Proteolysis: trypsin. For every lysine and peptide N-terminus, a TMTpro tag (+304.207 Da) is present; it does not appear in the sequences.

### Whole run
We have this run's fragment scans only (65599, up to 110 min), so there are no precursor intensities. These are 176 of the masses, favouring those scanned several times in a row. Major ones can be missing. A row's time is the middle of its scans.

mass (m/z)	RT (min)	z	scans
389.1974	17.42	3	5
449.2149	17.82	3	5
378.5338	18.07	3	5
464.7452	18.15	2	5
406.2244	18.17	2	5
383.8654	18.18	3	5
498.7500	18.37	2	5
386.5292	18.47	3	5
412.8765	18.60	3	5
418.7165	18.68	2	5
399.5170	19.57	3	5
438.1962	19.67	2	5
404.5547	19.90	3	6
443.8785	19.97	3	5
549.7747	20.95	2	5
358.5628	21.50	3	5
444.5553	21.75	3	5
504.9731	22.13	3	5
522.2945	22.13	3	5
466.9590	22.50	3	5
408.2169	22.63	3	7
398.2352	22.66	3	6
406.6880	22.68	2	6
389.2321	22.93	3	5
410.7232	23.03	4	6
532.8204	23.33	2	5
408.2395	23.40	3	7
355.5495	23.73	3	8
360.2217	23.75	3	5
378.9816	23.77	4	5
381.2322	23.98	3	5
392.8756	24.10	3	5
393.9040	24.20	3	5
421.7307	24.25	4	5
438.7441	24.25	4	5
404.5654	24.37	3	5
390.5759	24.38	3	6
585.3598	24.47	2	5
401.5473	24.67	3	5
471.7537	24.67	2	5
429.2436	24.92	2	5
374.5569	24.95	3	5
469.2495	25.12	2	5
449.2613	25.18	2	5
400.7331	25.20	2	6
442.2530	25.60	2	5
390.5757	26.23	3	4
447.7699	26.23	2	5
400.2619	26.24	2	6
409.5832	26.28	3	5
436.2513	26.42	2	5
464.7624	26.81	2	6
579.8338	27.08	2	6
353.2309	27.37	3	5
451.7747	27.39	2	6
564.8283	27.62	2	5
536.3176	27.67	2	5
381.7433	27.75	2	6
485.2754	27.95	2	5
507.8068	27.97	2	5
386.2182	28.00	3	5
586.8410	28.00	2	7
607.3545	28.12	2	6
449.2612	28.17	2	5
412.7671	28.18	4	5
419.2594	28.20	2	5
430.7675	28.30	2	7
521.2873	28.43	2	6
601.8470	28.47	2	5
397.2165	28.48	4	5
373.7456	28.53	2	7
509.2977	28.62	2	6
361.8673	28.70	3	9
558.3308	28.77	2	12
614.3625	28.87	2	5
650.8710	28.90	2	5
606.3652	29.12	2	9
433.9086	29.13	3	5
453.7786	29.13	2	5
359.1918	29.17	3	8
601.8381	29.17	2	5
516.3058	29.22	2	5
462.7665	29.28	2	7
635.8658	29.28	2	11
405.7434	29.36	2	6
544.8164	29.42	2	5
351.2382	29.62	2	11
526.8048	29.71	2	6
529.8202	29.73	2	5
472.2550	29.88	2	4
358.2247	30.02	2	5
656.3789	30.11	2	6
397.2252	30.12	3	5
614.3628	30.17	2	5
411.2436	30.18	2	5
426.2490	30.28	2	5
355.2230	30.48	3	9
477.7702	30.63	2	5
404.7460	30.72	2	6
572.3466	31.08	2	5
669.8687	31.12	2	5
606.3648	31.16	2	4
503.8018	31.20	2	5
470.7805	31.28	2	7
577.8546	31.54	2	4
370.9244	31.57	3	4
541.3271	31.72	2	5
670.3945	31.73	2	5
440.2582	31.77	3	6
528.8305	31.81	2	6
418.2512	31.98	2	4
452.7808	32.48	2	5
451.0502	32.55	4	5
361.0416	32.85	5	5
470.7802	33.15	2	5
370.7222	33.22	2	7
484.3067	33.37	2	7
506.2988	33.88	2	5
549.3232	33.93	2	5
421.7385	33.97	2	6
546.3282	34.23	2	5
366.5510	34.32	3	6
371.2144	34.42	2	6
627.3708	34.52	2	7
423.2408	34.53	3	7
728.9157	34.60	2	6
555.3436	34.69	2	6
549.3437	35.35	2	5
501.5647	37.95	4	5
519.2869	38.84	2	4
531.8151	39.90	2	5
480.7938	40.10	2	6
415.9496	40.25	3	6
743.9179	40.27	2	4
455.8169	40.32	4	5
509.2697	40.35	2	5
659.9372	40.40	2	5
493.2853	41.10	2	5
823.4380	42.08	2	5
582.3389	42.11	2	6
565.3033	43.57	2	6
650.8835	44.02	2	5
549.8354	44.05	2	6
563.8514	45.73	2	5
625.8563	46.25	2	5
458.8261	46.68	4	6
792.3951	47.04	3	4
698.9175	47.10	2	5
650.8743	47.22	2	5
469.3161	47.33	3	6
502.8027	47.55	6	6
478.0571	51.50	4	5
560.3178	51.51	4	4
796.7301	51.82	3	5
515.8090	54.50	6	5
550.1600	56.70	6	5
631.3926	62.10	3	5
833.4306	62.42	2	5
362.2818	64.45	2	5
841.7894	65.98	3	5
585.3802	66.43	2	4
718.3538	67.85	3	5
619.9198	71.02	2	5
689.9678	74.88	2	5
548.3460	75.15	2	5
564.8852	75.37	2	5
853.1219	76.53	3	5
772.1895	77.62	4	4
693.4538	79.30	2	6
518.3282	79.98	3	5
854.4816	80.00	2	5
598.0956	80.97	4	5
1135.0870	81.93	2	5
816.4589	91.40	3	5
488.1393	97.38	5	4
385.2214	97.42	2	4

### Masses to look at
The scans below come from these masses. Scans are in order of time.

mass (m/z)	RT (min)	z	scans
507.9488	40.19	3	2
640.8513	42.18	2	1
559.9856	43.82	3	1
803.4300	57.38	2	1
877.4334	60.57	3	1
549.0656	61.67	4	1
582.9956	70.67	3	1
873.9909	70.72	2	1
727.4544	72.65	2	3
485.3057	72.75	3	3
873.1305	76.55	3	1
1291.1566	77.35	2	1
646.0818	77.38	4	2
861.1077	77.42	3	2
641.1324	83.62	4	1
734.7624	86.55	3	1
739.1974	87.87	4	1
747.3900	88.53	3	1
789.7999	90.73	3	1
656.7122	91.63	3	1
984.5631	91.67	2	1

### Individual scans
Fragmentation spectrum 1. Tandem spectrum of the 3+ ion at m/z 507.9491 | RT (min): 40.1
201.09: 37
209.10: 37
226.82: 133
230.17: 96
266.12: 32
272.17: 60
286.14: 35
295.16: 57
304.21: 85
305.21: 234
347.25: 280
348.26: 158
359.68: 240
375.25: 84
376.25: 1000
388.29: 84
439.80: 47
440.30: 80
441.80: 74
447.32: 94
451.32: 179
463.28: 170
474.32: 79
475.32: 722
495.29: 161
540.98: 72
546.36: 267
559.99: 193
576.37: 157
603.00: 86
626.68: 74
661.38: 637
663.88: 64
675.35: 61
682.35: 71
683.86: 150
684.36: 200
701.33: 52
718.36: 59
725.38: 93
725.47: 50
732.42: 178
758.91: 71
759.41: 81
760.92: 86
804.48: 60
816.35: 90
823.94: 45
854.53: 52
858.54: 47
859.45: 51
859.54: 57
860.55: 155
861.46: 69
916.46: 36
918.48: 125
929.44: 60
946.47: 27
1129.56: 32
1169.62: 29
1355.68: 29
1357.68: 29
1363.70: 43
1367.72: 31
Candidates:
1. ASIIDESNGRR, medium, 65%
Matched peaks: 295.16 y5++; 718.36 y6; 359.68 y6++; 946.47 y8; 376.25 b1; 463.28 b2; 576.37 b3; 804.48 b5; 701.33 y6-NH3; 816.35 y7-NH3; 929.44 y8-NH3; 1129.56 y10-NH3; 348.26 a1; 305.21 whole tag

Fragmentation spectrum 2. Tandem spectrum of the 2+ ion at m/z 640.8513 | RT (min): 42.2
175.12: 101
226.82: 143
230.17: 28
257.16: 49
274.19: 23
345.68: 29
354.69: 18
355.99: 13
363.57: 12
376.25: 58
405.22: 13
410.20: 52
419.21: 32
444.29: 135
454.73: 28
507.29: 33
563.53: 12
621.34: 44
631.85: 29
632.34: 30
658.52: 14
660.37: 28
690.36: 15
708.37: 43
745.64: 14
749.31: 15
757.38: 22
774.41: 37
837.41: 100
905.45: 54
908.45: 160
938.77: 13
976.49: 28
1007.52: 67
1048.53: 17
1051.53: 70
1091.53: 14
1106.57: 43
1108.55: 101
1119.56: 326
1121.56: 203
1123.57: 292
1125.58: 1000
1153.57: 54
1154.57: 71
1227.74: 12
Candidates:
1. AMNSEAVVR, high, 99%
Matched peaks: 175.12 y1; 274.19 y2; 444.29 y4; 660.37 y6; 774.41 y7; 905.45 y8; 376.25 b1; 507.29 b2; 621.34 b3; 708.37 b4; 837.41 b5; 908.45 b6; 1007.52 b7; 1106.57 b8; 257.16 y2-NH3; 757.38 y7-NH3; 690.36 b4-H2O; 631.85 precursor-H2O++; 632.34 precursor-NH3++

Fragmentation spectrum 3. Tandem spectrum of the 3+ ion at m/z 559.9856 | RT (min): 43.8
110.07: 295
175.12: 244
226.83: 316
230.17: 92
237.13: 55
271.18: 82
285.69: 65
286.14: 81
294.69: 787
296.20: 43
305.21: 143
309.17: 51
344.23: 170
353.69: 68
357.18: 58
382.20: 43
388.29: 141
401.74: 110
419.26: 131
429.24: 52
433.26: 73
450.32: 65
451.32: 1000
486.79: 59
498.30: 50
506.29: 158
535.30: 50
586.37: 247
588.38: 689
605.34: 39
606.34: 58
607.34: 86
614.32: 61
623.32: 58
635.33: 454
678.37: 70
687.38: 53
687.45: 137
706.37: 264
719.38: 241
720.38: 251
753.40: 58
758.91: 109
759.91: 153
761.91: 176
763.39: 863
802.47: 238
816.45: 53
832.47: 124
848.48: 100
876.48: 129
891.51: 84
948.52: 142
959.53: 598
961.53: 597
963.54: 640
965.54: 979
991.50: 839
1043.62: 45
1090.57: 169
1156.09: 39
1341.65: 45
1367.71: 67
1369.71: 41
Candidates:
1. NSEAGIDVHK, high, 99%
Matched peaks: 451.32 y1; 588.38 y2; 294.69 y2++; 687.45 y3; 344.23 y3++; 802.47 y4; 401.74 y4++; 486.79 y6++; 1043.62 y7; 419.26 b1; 506.29 b2; 635.33 b3; 706.37 b4; 763.39 b5; 876.48 b6; 991.50 b7; 1090.57 b8; 614.32 b9++; 607.34 a3; 678.37 a4; 848.48 a6; 237.13 int VH; 286.14 int GID; 357.18 int AGID; 110.07 imm H; 305.21 whole tag

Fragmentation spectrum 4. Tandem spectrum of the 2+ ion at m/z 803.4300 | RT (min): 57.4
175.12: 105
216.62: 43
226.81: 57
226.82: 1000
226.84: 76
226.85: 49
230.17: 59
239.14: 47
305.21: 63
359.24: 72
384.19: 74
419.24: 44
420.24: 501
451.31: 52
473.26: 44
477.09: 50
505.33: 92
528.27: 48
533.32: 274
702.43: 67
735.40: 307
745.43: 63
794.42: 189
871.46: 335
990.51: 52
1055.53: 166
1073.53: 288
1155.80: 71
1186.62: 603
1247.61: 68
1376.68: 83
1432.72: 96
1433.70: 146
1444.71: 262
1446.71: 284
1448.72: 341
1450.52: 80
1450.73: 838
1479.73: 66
Candidates:
1. DIW(+15.99)PSAQEIAR, fairly high, 90%
Matched peaks: 175.12 y1; 359.24 y3; 871.46 y8; 1073.53 y9; 1186.62 y10; 420.24 b1; 533.32 b2; 735.40 b3; 990.51 b6; 1247.61 b8; 1055.53 y9-H2O; 528.27 y9-H2O++; 505.33 a2; 794.42 precursor-H2O++; 384.19 int PSAQ; 305.21 whole tag

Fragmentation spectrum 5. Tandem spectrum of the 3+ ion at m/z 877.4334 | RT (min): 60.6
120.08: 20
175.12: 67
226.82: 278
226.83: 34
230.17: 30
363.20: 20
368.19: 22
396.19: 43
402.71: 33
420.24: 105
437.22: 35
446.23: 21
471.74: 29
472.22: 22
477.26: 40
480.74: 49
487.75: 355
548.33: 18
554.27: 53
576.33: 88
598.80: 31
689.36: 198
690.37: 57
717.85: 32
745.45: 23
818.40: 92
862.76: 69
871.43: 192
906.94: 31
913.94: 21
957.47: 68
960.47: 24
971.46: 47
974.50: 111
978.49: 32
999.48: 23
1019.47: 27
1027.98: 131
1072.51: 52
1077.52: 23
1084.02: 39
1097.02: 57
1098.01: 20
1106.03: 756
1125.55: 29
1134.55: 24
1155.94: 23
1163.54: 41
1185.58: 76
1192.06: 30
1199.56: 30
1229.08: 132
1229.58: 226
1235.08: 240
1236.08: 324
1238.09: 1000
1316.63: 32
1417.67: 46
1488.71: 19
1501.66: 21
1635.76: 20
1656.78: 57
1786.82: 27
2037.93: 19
Candidates:
1. DGVGGNSSFATMIDREPTQTSR, high, 99%
Matched peaks: 175.12 y1; 363.20 y3; 689.36 y6; 818.40 y7; 974.50 y8; 487.75 y8++; 717.85 y12++; 913.94 y16++; 999.48 y18++; 1027.98 y19++; 1077.52 y20++; 1106.03 y21++; 420.24 b1; 477.26 b2; 576.33 b3; 690.37 b5; 978.49 b8; 1125.55 b9; 1656.78 b14; 906.94 b15++; 971.46 b16++; 1134.55 b19++; 957.47 y8-NH3; 1072.51 y9-NH3; 1185.58 y10-NH3; 1316.63 y11-NH3; 1417.67 y12-NH3; 1488.71 y13-NH3; 1635.76 y14-NH3; 2037.93 y19-NH3; 1019.47 y19-NH3++; 1097.02 y21-H2O++; 960.47 b8-H2O; 548.33 a3; 871.43 precursor-H2O+++; 120.08 imm F

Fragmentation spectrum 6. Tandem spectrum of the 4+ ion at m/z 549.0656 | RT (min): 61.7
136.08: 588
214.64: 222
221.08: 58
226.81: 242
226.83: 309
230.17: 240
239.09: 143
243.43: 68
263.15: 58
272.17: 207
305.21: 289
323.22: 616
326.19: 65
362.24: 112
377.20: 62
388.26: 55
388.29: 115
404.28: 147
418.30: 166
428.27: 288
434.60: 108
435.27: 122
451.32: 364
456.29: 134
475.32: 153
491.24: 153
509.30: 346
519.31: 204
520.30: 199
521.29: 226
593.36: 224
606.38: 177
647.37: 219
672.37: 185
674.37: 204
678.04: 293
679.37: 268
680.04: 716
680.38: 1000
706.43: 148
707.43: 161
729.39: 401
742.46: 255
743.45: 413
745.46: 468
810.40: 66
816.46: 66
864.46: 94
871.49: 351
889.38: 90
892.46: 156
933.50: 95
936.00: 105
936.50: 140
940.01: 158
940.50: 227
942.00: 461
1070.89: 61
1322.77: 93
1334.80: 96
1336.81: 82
Candidates:
1. FGYGYVNLKDRPR, fairly high, 90%
Matched peaks: 272.17 y2; 428.27 y3; 214.64 y3++; 434.60 y8+++; 871.49 y12++; 509.30 b2; 672.37 b3; 729.39 b4; 892.46 b5; 593.36 y7-NH3++; 864.46 a5; 136.08 imm Y; 305.21 whole tag

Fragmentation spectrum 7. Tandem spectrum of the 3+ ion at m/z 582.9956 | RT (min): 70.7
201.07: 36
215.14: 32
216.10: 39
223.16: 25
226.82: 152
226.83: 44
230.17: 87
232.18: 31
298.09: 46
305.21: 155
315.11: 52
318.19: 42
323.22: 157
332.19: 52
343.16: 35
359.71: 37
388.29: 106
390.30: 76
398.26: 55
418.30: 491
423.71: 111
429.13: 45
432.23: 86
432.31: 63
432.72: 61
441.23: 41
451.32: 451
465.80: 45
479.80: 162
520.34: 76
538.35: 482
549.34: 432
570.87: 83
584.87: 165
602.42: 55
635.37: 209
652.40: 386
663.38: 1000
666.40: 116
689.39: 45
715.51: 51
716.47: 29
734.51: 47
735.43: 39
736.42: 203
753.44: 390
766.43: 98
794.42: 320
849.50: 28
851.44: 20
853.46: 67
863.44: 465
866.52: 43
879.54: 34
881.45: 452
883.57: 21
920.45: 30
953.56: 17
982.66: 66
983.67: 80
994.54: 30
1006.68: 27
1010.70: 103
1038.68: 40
Candidates:
1. LMNMSITNSK, high, 99%
Matched peaks: 451.32 y1; 538.35 y2; 652.40 y3; 753.44 y4; 866.52 y5; 953.56 y6; 418.30 b1; 549.34 b2; 663.38 b3; 794.42 b4; 881.45 b5; 994.54 b6; 520.34 y2-H2O; 635.37 y3-NH3; 318.19 y3-NH3++; 735.43 y4-H2O; 736.42 y4-NH3; 849.50 y5-NH3; 863.44 b5-H2O; 390.30 a1; 766.43 a4; 853.46 a5; 215.14 int IT; 216.10 int TN; 305.21 whole tag

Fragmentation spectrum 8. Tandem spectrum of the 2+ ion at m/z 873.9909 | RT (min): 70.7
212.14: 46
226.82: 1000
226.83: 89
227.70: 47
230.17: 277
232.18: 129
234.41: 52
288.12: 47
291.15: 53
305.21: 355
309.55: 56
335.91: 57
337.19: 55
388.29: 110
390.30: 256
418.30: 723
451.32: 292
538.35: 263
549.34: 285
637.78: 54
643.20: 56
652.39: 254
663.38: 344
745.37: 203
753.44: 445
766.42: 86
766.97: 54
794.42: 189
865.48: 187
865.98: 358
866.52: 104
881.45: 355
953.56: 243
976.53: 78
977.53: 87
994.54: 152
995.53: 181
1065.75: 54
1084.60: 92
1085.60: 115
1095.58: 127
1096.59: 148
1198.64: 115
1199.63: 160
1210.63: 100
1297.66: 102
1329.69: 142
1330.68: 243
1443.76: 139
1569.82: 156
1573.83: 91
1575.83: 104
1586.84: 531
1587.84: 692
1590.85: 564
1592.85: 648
Same neutral mass as scan 7, at another charge and at about the same time. The peaks in common include scan 7's b5, b6, y1, y2, y3, y4, y5 and y6.
Candidates:
1. LMNMSITNSK, high, 99%
Matched peaks: 451.32 y1; 538.35 y2; 652.39 y3; 753.44 y4; 866.52 y5; 953.56 y6; 1084.60 y7; 1198.64 y8; 1329.69 y9; 418.30 b1; 549.34 b2; 663.38 b3; 794.42 b4; 881.45 b5; 994.54 b6; 1095.58 b7; 976.53 b6-H2O; 390.30 a1; 766.42 a4; 865.48 precursor-NH3++; 305.21 whole tag; 865.98 precursor-NH3++ iso1; 977.53 b6-H2O iso1; 995.53 b6 iso1; 1085.60 y7 iso1; 1096.59 b7 iso1; 1199.63 y8 iso1

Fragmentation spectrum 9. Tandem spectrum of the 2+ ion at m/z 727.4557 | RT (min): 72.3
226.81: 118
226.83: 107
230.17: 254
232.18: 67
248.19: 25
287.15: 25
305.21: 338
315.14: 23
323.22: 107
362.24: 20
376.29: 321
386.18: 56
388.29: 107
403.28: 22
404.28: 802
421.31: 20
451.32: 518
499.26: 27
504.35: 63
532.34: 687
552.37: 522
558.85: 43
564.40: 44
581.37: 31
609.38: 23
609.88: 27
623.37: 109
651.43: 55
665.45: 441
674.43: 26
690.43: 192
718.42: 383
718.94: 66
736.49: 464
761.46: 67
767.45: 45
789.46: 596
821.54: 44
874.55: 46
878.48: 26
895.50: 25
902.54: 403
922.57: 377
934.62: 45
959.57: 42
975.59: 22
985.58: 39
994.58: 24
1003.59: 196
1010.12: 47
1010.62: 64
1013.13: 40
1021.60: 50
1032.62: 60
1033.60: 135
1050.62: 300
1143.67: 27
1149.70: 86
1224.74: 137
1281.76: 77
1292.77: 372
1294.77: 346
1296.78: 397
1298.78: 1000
Candidates:
1. VQWALTK, high, 99%
Matched peaks: 451.32 y1; 552.37 y2; 665.45 y3; 736.49 y4; 922.57 y5; 1050.62 y6; 404.28 b1; 532.34 b2; 718.42 b3; 789.46 b4; 902.54 b5; 1003.59 b6; 1032.62 y6-H2O; 1033.60 y6-NH3; 985.58 b6-H2O; 376.29 a1; 504.35 a2; 690.43 a3; 761.46 a4; 874.55 a5; 975.59 a6; 718.94 precursor-NH3++; 287.15 int QW-CO; 315.14 int QW; 386.18 int QWA; 499.26 int QWAL; 305.21 whole tag

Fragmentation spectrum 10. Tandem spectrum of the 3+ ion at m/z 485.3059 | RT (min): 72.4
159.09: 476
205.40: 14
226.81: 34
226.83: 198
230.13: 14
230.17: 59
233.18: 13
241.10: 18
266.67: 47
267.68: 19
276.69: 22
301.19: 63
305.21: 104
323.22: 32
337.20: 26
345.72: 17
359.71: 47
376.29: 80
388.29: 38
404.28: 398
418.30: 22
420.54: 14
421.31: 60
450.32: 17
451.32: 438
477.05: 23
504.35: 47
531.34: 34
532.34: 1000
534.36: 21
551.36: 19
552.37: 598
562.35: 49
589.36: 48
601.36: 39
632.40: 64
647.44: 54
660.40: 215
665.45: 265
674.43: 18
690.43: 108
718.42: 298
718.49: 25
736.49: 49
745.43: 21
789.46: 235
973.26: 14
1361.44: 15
The same neutral mass as scan 9, at another charge and at about the same time. Recurring here: that scan's b1, b2, b3, b4, y1, y2, y3 and y4.
Candidates:
1. VQWALTK, high, 99%
Matched peaks: 451.32 y1; 552.37 y2; 276.69 y2++; 665.45 y3; 736.49 y4; 404.28 b1; 532.34 b2; 718.42 b3; 789.46 b4; 534.36 y2-H2O; 267.68 y2-H2O++; 647.44 y3-H2O; 376.29 a1; 504.35 a2; 690.43 a3; 159.09 imm W; 305.21 whole tag

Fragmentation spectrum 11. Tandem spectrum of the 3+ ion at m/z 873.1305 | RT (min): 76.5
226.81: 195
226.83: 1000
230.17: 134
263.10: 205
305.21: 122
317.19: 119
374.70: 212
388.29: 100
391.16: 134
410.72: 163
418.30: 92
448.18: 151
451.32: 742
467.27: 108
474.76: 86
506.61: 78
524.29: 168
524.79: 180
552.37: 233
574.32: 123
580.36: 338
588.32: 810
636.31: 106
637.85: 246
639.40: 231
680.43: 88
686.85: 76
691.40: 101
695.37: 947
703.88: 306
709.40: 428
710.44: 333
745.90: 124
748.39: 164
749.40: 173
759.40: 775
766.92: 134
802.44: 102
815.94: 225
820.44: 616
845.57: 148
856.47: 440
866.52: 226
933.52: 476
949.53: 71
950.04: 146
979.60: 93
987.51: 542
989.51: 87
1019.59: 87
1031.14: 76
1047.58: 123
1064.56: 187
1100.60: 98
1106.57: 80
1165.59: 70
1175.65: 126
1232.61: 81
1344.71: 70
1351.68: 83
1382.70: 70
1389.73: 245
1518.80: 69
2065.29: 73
Candidates:
1. RGDDVTVQVDQIMFEEK, high, 99%
Matched peaks: 451.32 y1; 580.36 y2; 709.40 y3; 856.47 y4; 987.51 y5; 1100.60 y6; 317.19 b3++; 748.39 b4; 374.70 b4++; 474.76 b6++; 1047.58 b7; 524.29 b7++; 588.32 b8++; 637.85 b9++; 1389.73 b10; 695.37 b10++; 759.40 b11++; 815.94 b12++; 691.40 y3-H2O; 686.85 b10-NH3++; 305.21 whole tag; 524.79 b7++ iso1

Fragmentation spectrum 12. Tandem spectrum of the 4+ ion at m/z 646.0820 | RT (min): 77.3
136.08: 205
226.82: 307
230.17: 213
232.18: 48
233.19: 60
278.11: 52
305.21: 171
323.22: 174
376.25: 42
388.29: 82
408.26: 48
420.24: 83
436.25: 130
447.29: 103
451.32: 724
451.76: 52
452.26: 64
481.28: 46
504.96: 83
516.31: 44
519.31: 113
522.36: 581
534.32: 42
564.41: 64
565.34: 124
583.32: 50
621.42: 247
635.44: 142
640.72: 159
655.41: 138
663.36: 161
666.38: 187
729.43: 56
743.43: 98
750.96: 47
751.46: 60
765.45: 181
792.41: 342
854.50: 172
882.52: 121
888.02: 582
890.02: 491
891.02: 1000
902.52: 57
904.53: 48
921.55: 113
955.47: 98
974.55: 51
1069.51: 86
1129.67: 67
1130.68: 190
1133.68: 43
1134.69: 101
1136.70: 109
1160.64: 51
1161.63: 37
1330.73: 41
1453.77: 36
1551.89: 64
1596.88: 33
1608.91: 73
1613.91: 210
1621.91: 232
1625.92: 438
Candidates:
1. AASEEYNWDLNYGEIAK, high, 99%
Matched peaks: 451.32 y1; 522.36 y2; 635.44 y3; 376.25 b1; 447.29 b2; 534.32 b3; 663.36 b4; 792.41 b5; 955.47 b6; 1069.51 b7; 516.31 b3-H2O; 136.08 imm Y; 305.21 whole tag

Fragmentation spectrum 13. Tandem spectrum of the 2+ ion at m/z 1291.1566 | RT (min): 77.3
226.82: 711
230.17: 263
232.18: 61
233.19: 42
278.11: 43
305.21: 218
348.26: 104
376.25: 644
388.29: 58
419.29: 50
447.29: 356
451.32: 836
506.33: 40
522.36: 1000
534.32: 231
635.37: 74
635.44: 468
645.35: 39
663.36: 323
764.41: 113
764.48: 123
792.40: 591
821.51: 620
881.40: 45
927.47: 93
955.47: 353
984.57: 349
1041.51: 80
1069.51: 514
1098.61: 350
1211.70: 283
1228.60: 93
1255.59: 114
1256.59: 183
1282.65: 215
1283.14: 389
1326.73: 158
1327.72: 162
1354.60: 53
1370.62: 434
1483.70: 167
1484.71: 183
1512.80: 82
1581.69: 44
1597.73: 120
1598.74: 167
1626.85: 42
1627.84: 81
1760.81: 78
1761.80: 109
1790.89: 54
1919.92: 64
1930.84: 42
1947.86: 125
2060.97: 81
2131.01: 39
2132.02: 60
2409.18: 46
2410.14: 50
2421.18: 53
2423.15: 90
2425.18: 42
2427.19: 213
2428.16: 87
The same neutral mass as scan 12, at another charge and at about the same time. Recurring here: that scan's b3, b4, b5, b6, b7, y1, y2 and y3.
Candidates:
1. AASEEYNWDLNYGEIAK, high, 99%
Matched peaks: 451.32 y1; 522.36 y2; 635.44 y3; 764.48 y4; 821.51 y5; 984.57 y6; 1098.61 y7; 1211.70 y8; 1326.73 y9; 1512.80 y10; 1626.85 y11; 376.25 b1; 447.29 b2; 534.32 b3; 663.36 b4; 792.40 b5; 955.47 b6; 1069.51 b7; 1255.59 b8; 1370.62 b9; 1483.70 b10; 1760.81 b12; 2131.01 b16; 645.35 b4-H2O; 348.26 a1; 419.29 a2; 506.33 a3; 635.37 a4; 764.41 a5; 927.47 a6; 1041.51 a7; 1282.65 precursor-NH3++; 278.11 int YN; 305.21 whole tag; 1283.14 precursor-NH3++ iso1; 1327.72 y9 iso1; 1484.71 b10 iso1; 1627.84 y11 iso1; 1761.80 b12 iso1; 2132.02 b16 iso1

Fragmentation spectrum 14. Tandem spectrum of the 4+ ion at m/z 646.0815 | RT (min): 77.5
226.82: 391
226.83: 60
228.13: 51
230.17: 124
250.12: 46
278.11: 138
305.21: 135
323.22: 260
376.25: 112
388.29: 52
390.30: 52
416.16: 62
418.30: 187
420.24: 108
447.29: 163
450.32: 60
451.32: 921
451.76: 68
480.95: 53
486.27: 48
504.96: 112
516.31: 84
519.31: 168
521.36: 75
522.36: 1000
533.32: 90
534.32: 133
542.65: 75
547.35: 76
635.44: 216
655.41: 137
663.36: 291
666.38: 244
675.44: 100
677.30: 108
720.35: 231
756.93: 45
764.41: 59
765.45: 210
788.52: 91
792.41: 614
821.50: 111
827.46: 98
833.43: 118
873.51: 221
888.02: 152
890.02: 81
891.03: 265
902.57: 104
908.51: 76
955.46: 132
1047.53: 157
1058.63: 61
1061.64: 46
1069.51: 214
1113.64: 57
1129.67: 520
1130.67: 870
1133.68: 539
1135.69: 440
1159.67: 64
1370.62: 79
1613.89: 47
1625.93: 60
The same neutral mass as scan 13, at another charge and at about the same time. The peaks in common include that scan's b5, b6, b7, b9, y1, y2, y3 and y5.
Candidates:
1. AASEEYNWDLNYGEIAK, high, 99%
Matched peaks: 451.32 y1; 522.36 y2; 635.44 y3; 821.50 y5; 376.25 b1; 447.29 b2; 534.32 b3; 663.36 b4; 792.41 b5; 955.46 b6; 1069.51 b7; 1370.62 b9; 516.31 b3-H2O; 764.41 a5; 416.16 int NWD; 305.21 whole tag

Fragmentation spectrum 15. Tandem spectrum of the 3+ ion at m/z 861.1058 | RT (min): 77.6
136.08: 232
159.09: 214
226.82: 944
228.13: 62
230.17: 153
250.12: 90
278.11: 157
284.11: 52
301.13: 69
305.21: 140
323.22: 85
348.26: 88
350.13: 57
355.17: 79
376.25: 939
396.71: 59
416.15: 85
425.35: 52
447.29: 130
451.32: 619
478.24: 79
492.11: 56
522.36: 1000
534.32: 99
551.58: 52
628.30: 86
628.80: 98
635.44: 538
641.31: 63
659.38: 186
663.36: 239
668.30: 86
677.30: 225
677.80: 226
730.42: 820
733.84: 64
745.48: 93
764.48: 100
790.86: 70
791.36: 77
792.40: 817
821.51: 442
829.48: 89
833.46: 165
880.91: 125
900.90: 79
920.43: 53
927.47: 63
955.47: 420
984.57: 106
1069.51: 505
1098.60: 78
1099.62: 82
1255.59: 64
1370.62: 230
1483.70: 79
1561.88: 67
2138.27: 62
The same neutral mass as scan 14, at another charge and at about the same time. Shared peaks include scan 14's b5, b6, b7, b9, y1, y2, y3 and y5.
Candidates:
1. AASEEYNWDLNYGEIAK, high, 99%
Matched peaks: 451.32 y1; 522.36 y2; 635.44 y3; 764.48 y4; 821.51 y5; 984.57 y6; 376.25 b1; 447.29 b2; 534.32 b3; 663.36 b4; 792.40 b5; 955.47 b6; 1069.51 b7; 1255.59 b8; 1370.62 b9; 1483.70 b10; 348.26 a1; 927.47 a6; 228.13 int LN; 250.12 int YN-CO; 278.11 int YN; 301.13 int NW; 350.13 int YGE; 416.15 int NWD; 136.08 imm Y; 159.09 imm W; 305.21 whole tag

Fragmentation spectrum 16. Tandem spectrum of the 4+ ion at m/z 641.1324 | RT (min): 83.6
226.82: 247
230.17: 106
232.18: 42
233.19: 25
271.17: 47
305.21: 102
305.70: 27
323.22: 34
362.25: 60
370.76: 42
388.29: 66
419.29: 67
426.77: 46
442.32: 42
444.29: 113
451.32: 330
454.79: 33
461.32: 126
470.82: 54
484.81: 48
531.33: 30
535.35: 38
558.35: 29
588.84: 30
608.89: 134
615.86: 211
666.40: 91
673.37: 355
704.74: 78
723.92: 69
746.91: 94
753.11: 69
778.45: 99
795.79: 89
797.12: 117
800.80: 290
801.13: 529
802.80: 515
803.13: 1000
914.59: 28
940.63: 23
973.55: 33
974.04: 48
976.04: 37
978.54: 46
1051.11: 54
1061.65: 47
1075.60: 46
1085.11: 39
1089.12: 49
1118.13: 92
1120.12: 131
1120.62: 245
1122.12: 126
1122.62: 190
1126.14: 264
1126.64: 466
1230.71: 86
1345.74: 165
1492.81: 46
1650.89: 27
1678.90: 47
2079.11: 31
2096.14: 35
Candidates:
1. RPPITVFDDFWKK, high, 99%
Matched peaks: 451.32 y1; 442.32 y2++; 535.35 y3++; 608.89 y4++; 666.40 y5++; 723.92 y6++; 1051.11 y12++; 461.32 b1; 484.81 b6++; 558.35 b7++; 1230.71 b8; 615.86 b8++; 1345.74 b9; 673.37 b9++; 1492.81 b10; 746.91 b10++; 1678.90 b11; 271.17 b2-NH3++; 426.77 b5-NH3++; 1650.89 a11; 305.21 whole tag

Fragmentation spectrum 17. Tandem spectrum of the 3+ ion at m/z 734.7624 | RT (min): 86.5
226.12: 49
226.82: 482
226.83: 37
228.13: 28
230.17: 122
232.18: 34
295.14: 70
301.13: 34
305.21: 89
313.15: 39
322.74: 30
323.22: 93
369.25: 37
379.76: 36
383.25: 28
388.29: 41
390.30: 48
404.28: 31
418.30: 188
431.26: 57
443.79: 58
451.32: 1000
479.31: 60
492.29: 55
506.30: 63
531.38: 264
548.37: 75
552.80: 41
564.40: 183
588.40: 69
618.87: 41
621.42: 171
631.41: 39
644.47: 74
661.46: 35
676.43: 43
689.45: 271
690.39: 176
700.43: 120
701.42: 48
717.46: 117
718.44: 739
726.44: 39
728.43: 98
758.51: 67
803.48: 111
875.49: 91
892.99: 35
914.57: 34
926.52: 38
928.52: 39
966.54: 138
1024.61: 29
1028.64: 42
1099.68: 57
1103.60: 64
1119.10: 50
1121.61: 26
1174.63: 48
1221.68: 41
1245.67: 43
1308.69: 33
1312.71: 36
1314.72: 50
Candidates:
1. IILNQAAAHYLPFSALR, high, 99%
Matched peaks: 690.39 y6; 803.48 y7; 966.54 y8; 1103.60 y9; 1174.63 y10; 1245.67 y11; 892.99 y16++; 418.30 b1; 531.38 b2; 644.47 b3; 758.51 b4; 1028.64 b7; 1099.68 b8; 618.87 b9++; 390.30 a1; 305.21 whole tag

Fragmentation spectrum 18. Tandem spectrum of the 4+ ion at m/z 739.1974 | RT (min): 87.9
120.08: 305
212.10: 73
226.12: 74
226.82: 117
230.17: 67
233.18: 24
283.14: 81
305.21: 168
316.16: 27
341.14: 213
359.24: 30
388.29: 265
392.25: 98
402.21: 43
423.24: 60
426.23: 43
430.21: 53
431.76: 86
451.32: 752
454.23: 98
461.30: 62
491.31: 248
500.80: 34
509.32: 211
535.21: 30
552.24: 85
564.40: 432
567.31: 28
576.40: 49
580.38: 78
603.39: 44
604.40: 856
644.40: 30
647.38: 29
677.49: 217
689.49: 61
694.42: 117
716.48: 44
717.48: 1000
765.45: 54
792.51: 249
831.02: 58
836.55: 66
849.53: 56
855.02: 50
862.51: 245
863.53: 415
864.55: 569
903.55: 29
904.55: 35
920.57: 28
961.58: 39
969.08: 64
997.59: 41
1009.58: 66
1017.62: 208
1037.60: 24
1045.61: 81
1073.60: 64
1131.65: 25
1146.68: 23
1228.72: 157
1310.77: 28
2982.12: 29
Candidates:
1. SVLIFPANFKPNPQDLIK, high, 99%
Matched peaks: 451.32 y1; 564.40 y2; 677.49 y3; 792.51 y4; 920.57 y5; 1017.62 y6; 509.32 y6++; 1228.72 y8; 831.02 y9++; 904.55 y10++; 961.58 y11++; 1045.61 y13++; 392.25 b1; 491.31 b2; 604.40 b3; 717.48 b4; 864.55 b5; 1146.68 b8; 863.53 b10++; 969.08 b12++; 903.55 y5-NH3; 500.80 y6-NH3++; 855.02 b10-NH3++; 576.40 a3; 689.49 a4; 836.55 a5; 212.10 int PN; 226.12 int PQ; 283.14 int PAN; 316.16 int FPA; 341.14 int PQD; 430.21 int FPAN; 454.23 int PQDL; 552.24 int PNPQD; 567.31 int PQDLI; 580.38 int FK; 644.40 int KPN; 694.42 int NFK; 765.45 int ANFK; 862.51 int PANFK; 120.08 imm F; 305.21 whole tag

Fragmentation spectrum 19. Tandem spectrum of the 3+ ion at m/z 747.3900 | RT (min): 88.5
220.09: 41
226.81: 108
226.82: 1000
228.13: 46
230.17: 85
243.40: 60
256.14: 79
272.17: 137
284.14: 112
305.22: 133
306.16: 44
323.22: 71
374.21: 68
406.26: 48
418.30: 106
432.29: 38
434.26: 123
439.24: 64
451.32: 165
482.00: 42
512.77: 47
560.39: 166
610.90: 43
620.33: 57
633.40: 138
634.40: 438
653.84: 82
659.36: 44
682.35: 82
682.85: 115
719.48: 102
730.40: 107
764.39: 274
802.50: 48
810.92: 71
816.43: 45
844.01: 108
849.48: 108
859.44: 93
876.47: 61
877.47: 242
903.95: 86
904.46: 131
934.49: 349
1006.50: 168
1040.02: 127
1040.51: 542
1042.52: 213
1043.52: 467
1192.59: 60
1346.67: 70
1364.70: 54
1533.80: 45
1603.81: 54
Candidates:
1. EWSGLGPWFEATFRPR, high, 99%
Matched peaks: 272.17 y2; 374.21 y6++; 876.47 y7; 653.84 y10++; 682.35 y11++; 1533.80 y13; 810.92 y14++; 903.95 y15++; 434.26 b1; 620.33 b2; 764.39 b4; 877.47 b5; 934.49 b6; 1364.70 b9; 659.36 y5-NH3; 730.40 y6-NH3; 859.44 y7-NH3; 1006.50 y8-NH3; 1192.59 y9-NH3; 1603.81 y14-NH3; 1346.67 b9-H2O; 406.26 a1; 849.48 a5; 228.13 int GLG; 305.22 whole tag; 682.85 y11++ iso1

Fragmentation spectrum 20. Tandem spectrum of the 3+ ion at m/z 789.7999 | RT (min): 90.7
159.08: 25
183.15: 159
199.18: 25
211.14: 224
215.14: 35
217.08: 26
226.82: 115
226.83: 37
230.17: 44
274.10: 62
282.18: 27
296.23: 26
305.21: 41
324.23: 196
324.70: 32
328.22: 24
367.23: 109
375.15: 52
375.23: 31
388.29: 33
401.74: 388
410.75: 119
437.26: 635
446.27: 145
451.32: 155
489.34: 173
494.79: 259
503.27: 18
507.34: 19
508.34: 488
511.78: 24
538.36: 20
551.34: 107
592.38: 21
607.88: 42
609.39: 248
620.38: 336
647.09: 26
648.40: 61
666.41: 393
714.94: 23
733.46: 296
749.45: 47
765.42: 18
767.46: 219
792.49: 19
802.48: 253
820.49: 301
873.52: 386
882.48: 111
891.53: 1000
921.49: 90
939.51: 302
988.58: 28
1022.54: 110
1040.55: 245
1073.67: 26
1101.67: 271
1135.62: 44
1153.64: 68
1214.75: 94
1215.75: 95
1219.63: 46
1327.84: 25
Candidates:
1. LAMLSAPLLITGDTGTGK, high, 99%
Matched peaks: 451.32 y1; 508.34 y2; 609.39 y3; 666.41 y4; 767.46 y5; 882.48 y6; 939.51 y7; 1040.55 y8; 1153.64 y9; 489.34 b2; 620.38 b3; 733.46 b4; 820.49 b5; 891.53 b6; 988.58 b7; 1101.67 b8; 1214.75 b9; 1327.84 b10; 648.40 y4-H2O; 324.70 y4-H2O++; 749.45 y5-H2O; 375.23 y5-H2O++; 921.49 y7-H2O; 1022.54 y8-H2O; 511.78 y8-H2O++; 1135.62 y9-H2O; 802.48 b5-H2O; 873.52 b6-H2O; 592.38 a3; 792.49 a5; 1073.67 a8; 159.08 int SA; 183.15 int PL-CO; 211.14 int PL; 215.14 int IT; 217.08 int DT; 274.10 int TGD; 282.18 int APL; 324.23 int PLL; 328.22 int LIT; 375.15 int TGDT; 538.36 int PLLIT; 305.21 whole tag; 1215.75 b9 iso1

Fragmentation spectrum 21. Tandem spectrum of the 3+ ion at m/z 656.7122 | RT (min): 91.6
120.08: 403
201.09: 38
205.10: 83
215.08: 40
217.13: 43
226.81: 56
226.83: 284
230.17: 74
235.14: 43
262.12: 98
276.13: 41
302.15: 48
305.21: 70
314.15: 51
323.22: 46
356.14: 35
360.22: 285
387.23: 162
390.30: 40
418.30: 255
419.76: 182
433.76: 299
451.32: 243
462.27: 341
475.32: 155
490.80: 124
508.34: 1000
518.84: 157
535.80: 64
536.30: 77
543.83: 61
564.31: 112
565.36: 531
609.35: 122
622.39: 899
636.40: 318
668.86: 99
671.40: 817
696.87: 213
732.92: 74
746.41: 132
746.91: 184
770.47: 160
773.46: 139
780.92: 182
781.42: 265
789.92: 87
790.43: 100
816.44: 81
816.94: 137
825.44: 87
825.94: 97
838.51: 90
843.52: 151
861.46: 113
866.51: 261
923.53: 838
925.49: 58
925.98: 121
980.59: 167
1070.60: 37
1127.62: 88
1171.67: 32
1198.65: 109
Candidates:
1. LFGPFGFGAVYGK, high, 99%
Matched peaks: 451.32 y1; 508.34 y2; 671.40 y3; 770.47 y4; 418.30 b1; 565.36 b2; 622.39 b3; 866.51 b5; 923.53 b6; 1070.60 b7; 1127.62 b8; 1198.65 b9; 390.30 a1; 838.51 a5; 205.10 int FG; 262.12 int GFG; 276.13 int FGA; 302.15 int FGP; 120.08 imm F; 305.21 whole tag

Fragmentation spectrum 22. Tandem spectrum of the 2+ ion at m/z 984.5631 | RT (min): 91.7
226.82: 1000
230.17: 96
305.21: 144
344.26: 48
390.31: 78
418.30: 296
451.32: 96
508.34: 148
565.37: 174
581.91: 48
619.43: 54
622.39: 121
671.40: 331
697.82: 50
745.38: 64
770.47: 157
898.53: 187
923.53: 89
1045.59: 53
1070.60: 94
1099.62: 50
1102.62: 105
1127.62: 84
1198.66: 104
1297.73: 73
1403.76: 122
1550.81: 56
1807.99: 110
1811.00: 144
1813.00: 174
Same neutral mass as scan 21, at another charge and at about the same time. Shared peaks include that scan's b6, b7, b8, b9, y1, y2, y3 and y4.
Candidates:
1. LFGPFGFGAVYGK, high, 99%
Matched peaks: 451.32 y1; 508.34 y2; 671.40 y3; 770.47 y4; 898.53 y6; 1045.59 y7; 1102.62 y8; 1403.76 y11; 1550.81 y12; 418.30 b1; 565.37 b2; 622.39 b3; 923.53 b6; 1070.60 b7; 1127.62 b8; 1198.66 b9; 1297.73 b10; 390.31 a1; 1099.62 a8; 305.21 whole tag

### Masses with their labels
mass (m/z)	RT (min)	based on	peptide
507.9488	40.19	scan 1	ASIIDESNGRR (uncertain)
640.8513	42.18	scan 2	AMNSEAVVR
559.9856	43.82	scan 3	NSEAGIDVHK
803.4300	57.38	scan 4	DIW(+15.99)PSAQEIAR
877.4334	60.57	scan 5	DGVGGNSSFATMIDREPTQTSR
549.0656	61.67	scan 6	FGYGYVNLKDRPR
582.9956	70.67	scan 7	LMNMSITNSK
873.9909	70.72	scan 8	LMNMSITNSK
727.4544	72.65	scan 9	VQWALTK
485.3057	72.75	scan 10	VQWALTK
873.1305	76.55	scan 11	RGDDVTVQVDQIMFEEK
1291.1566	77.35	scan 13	AASEEYNWDLNYGEIAK
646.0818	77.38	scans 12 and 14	AASEEYNWDLNYGEIAK
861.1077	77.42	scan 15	AASEEYNWDLNYGEIAK
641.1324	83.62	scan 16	RPPITVFDDFWKK
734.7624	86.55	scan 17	IILNQAAAHYLPFSALR
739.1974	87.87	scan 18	SVLIFPANFKPNPQDLIK
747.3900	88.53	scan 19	EWSGLGPWFEATFRPR
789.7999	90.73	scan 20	LAMLSAPLLITGDTGTGK
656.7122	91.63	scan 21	LFGPFGFGAVYGK
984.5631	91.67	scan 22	LFGPFGFGAVYGK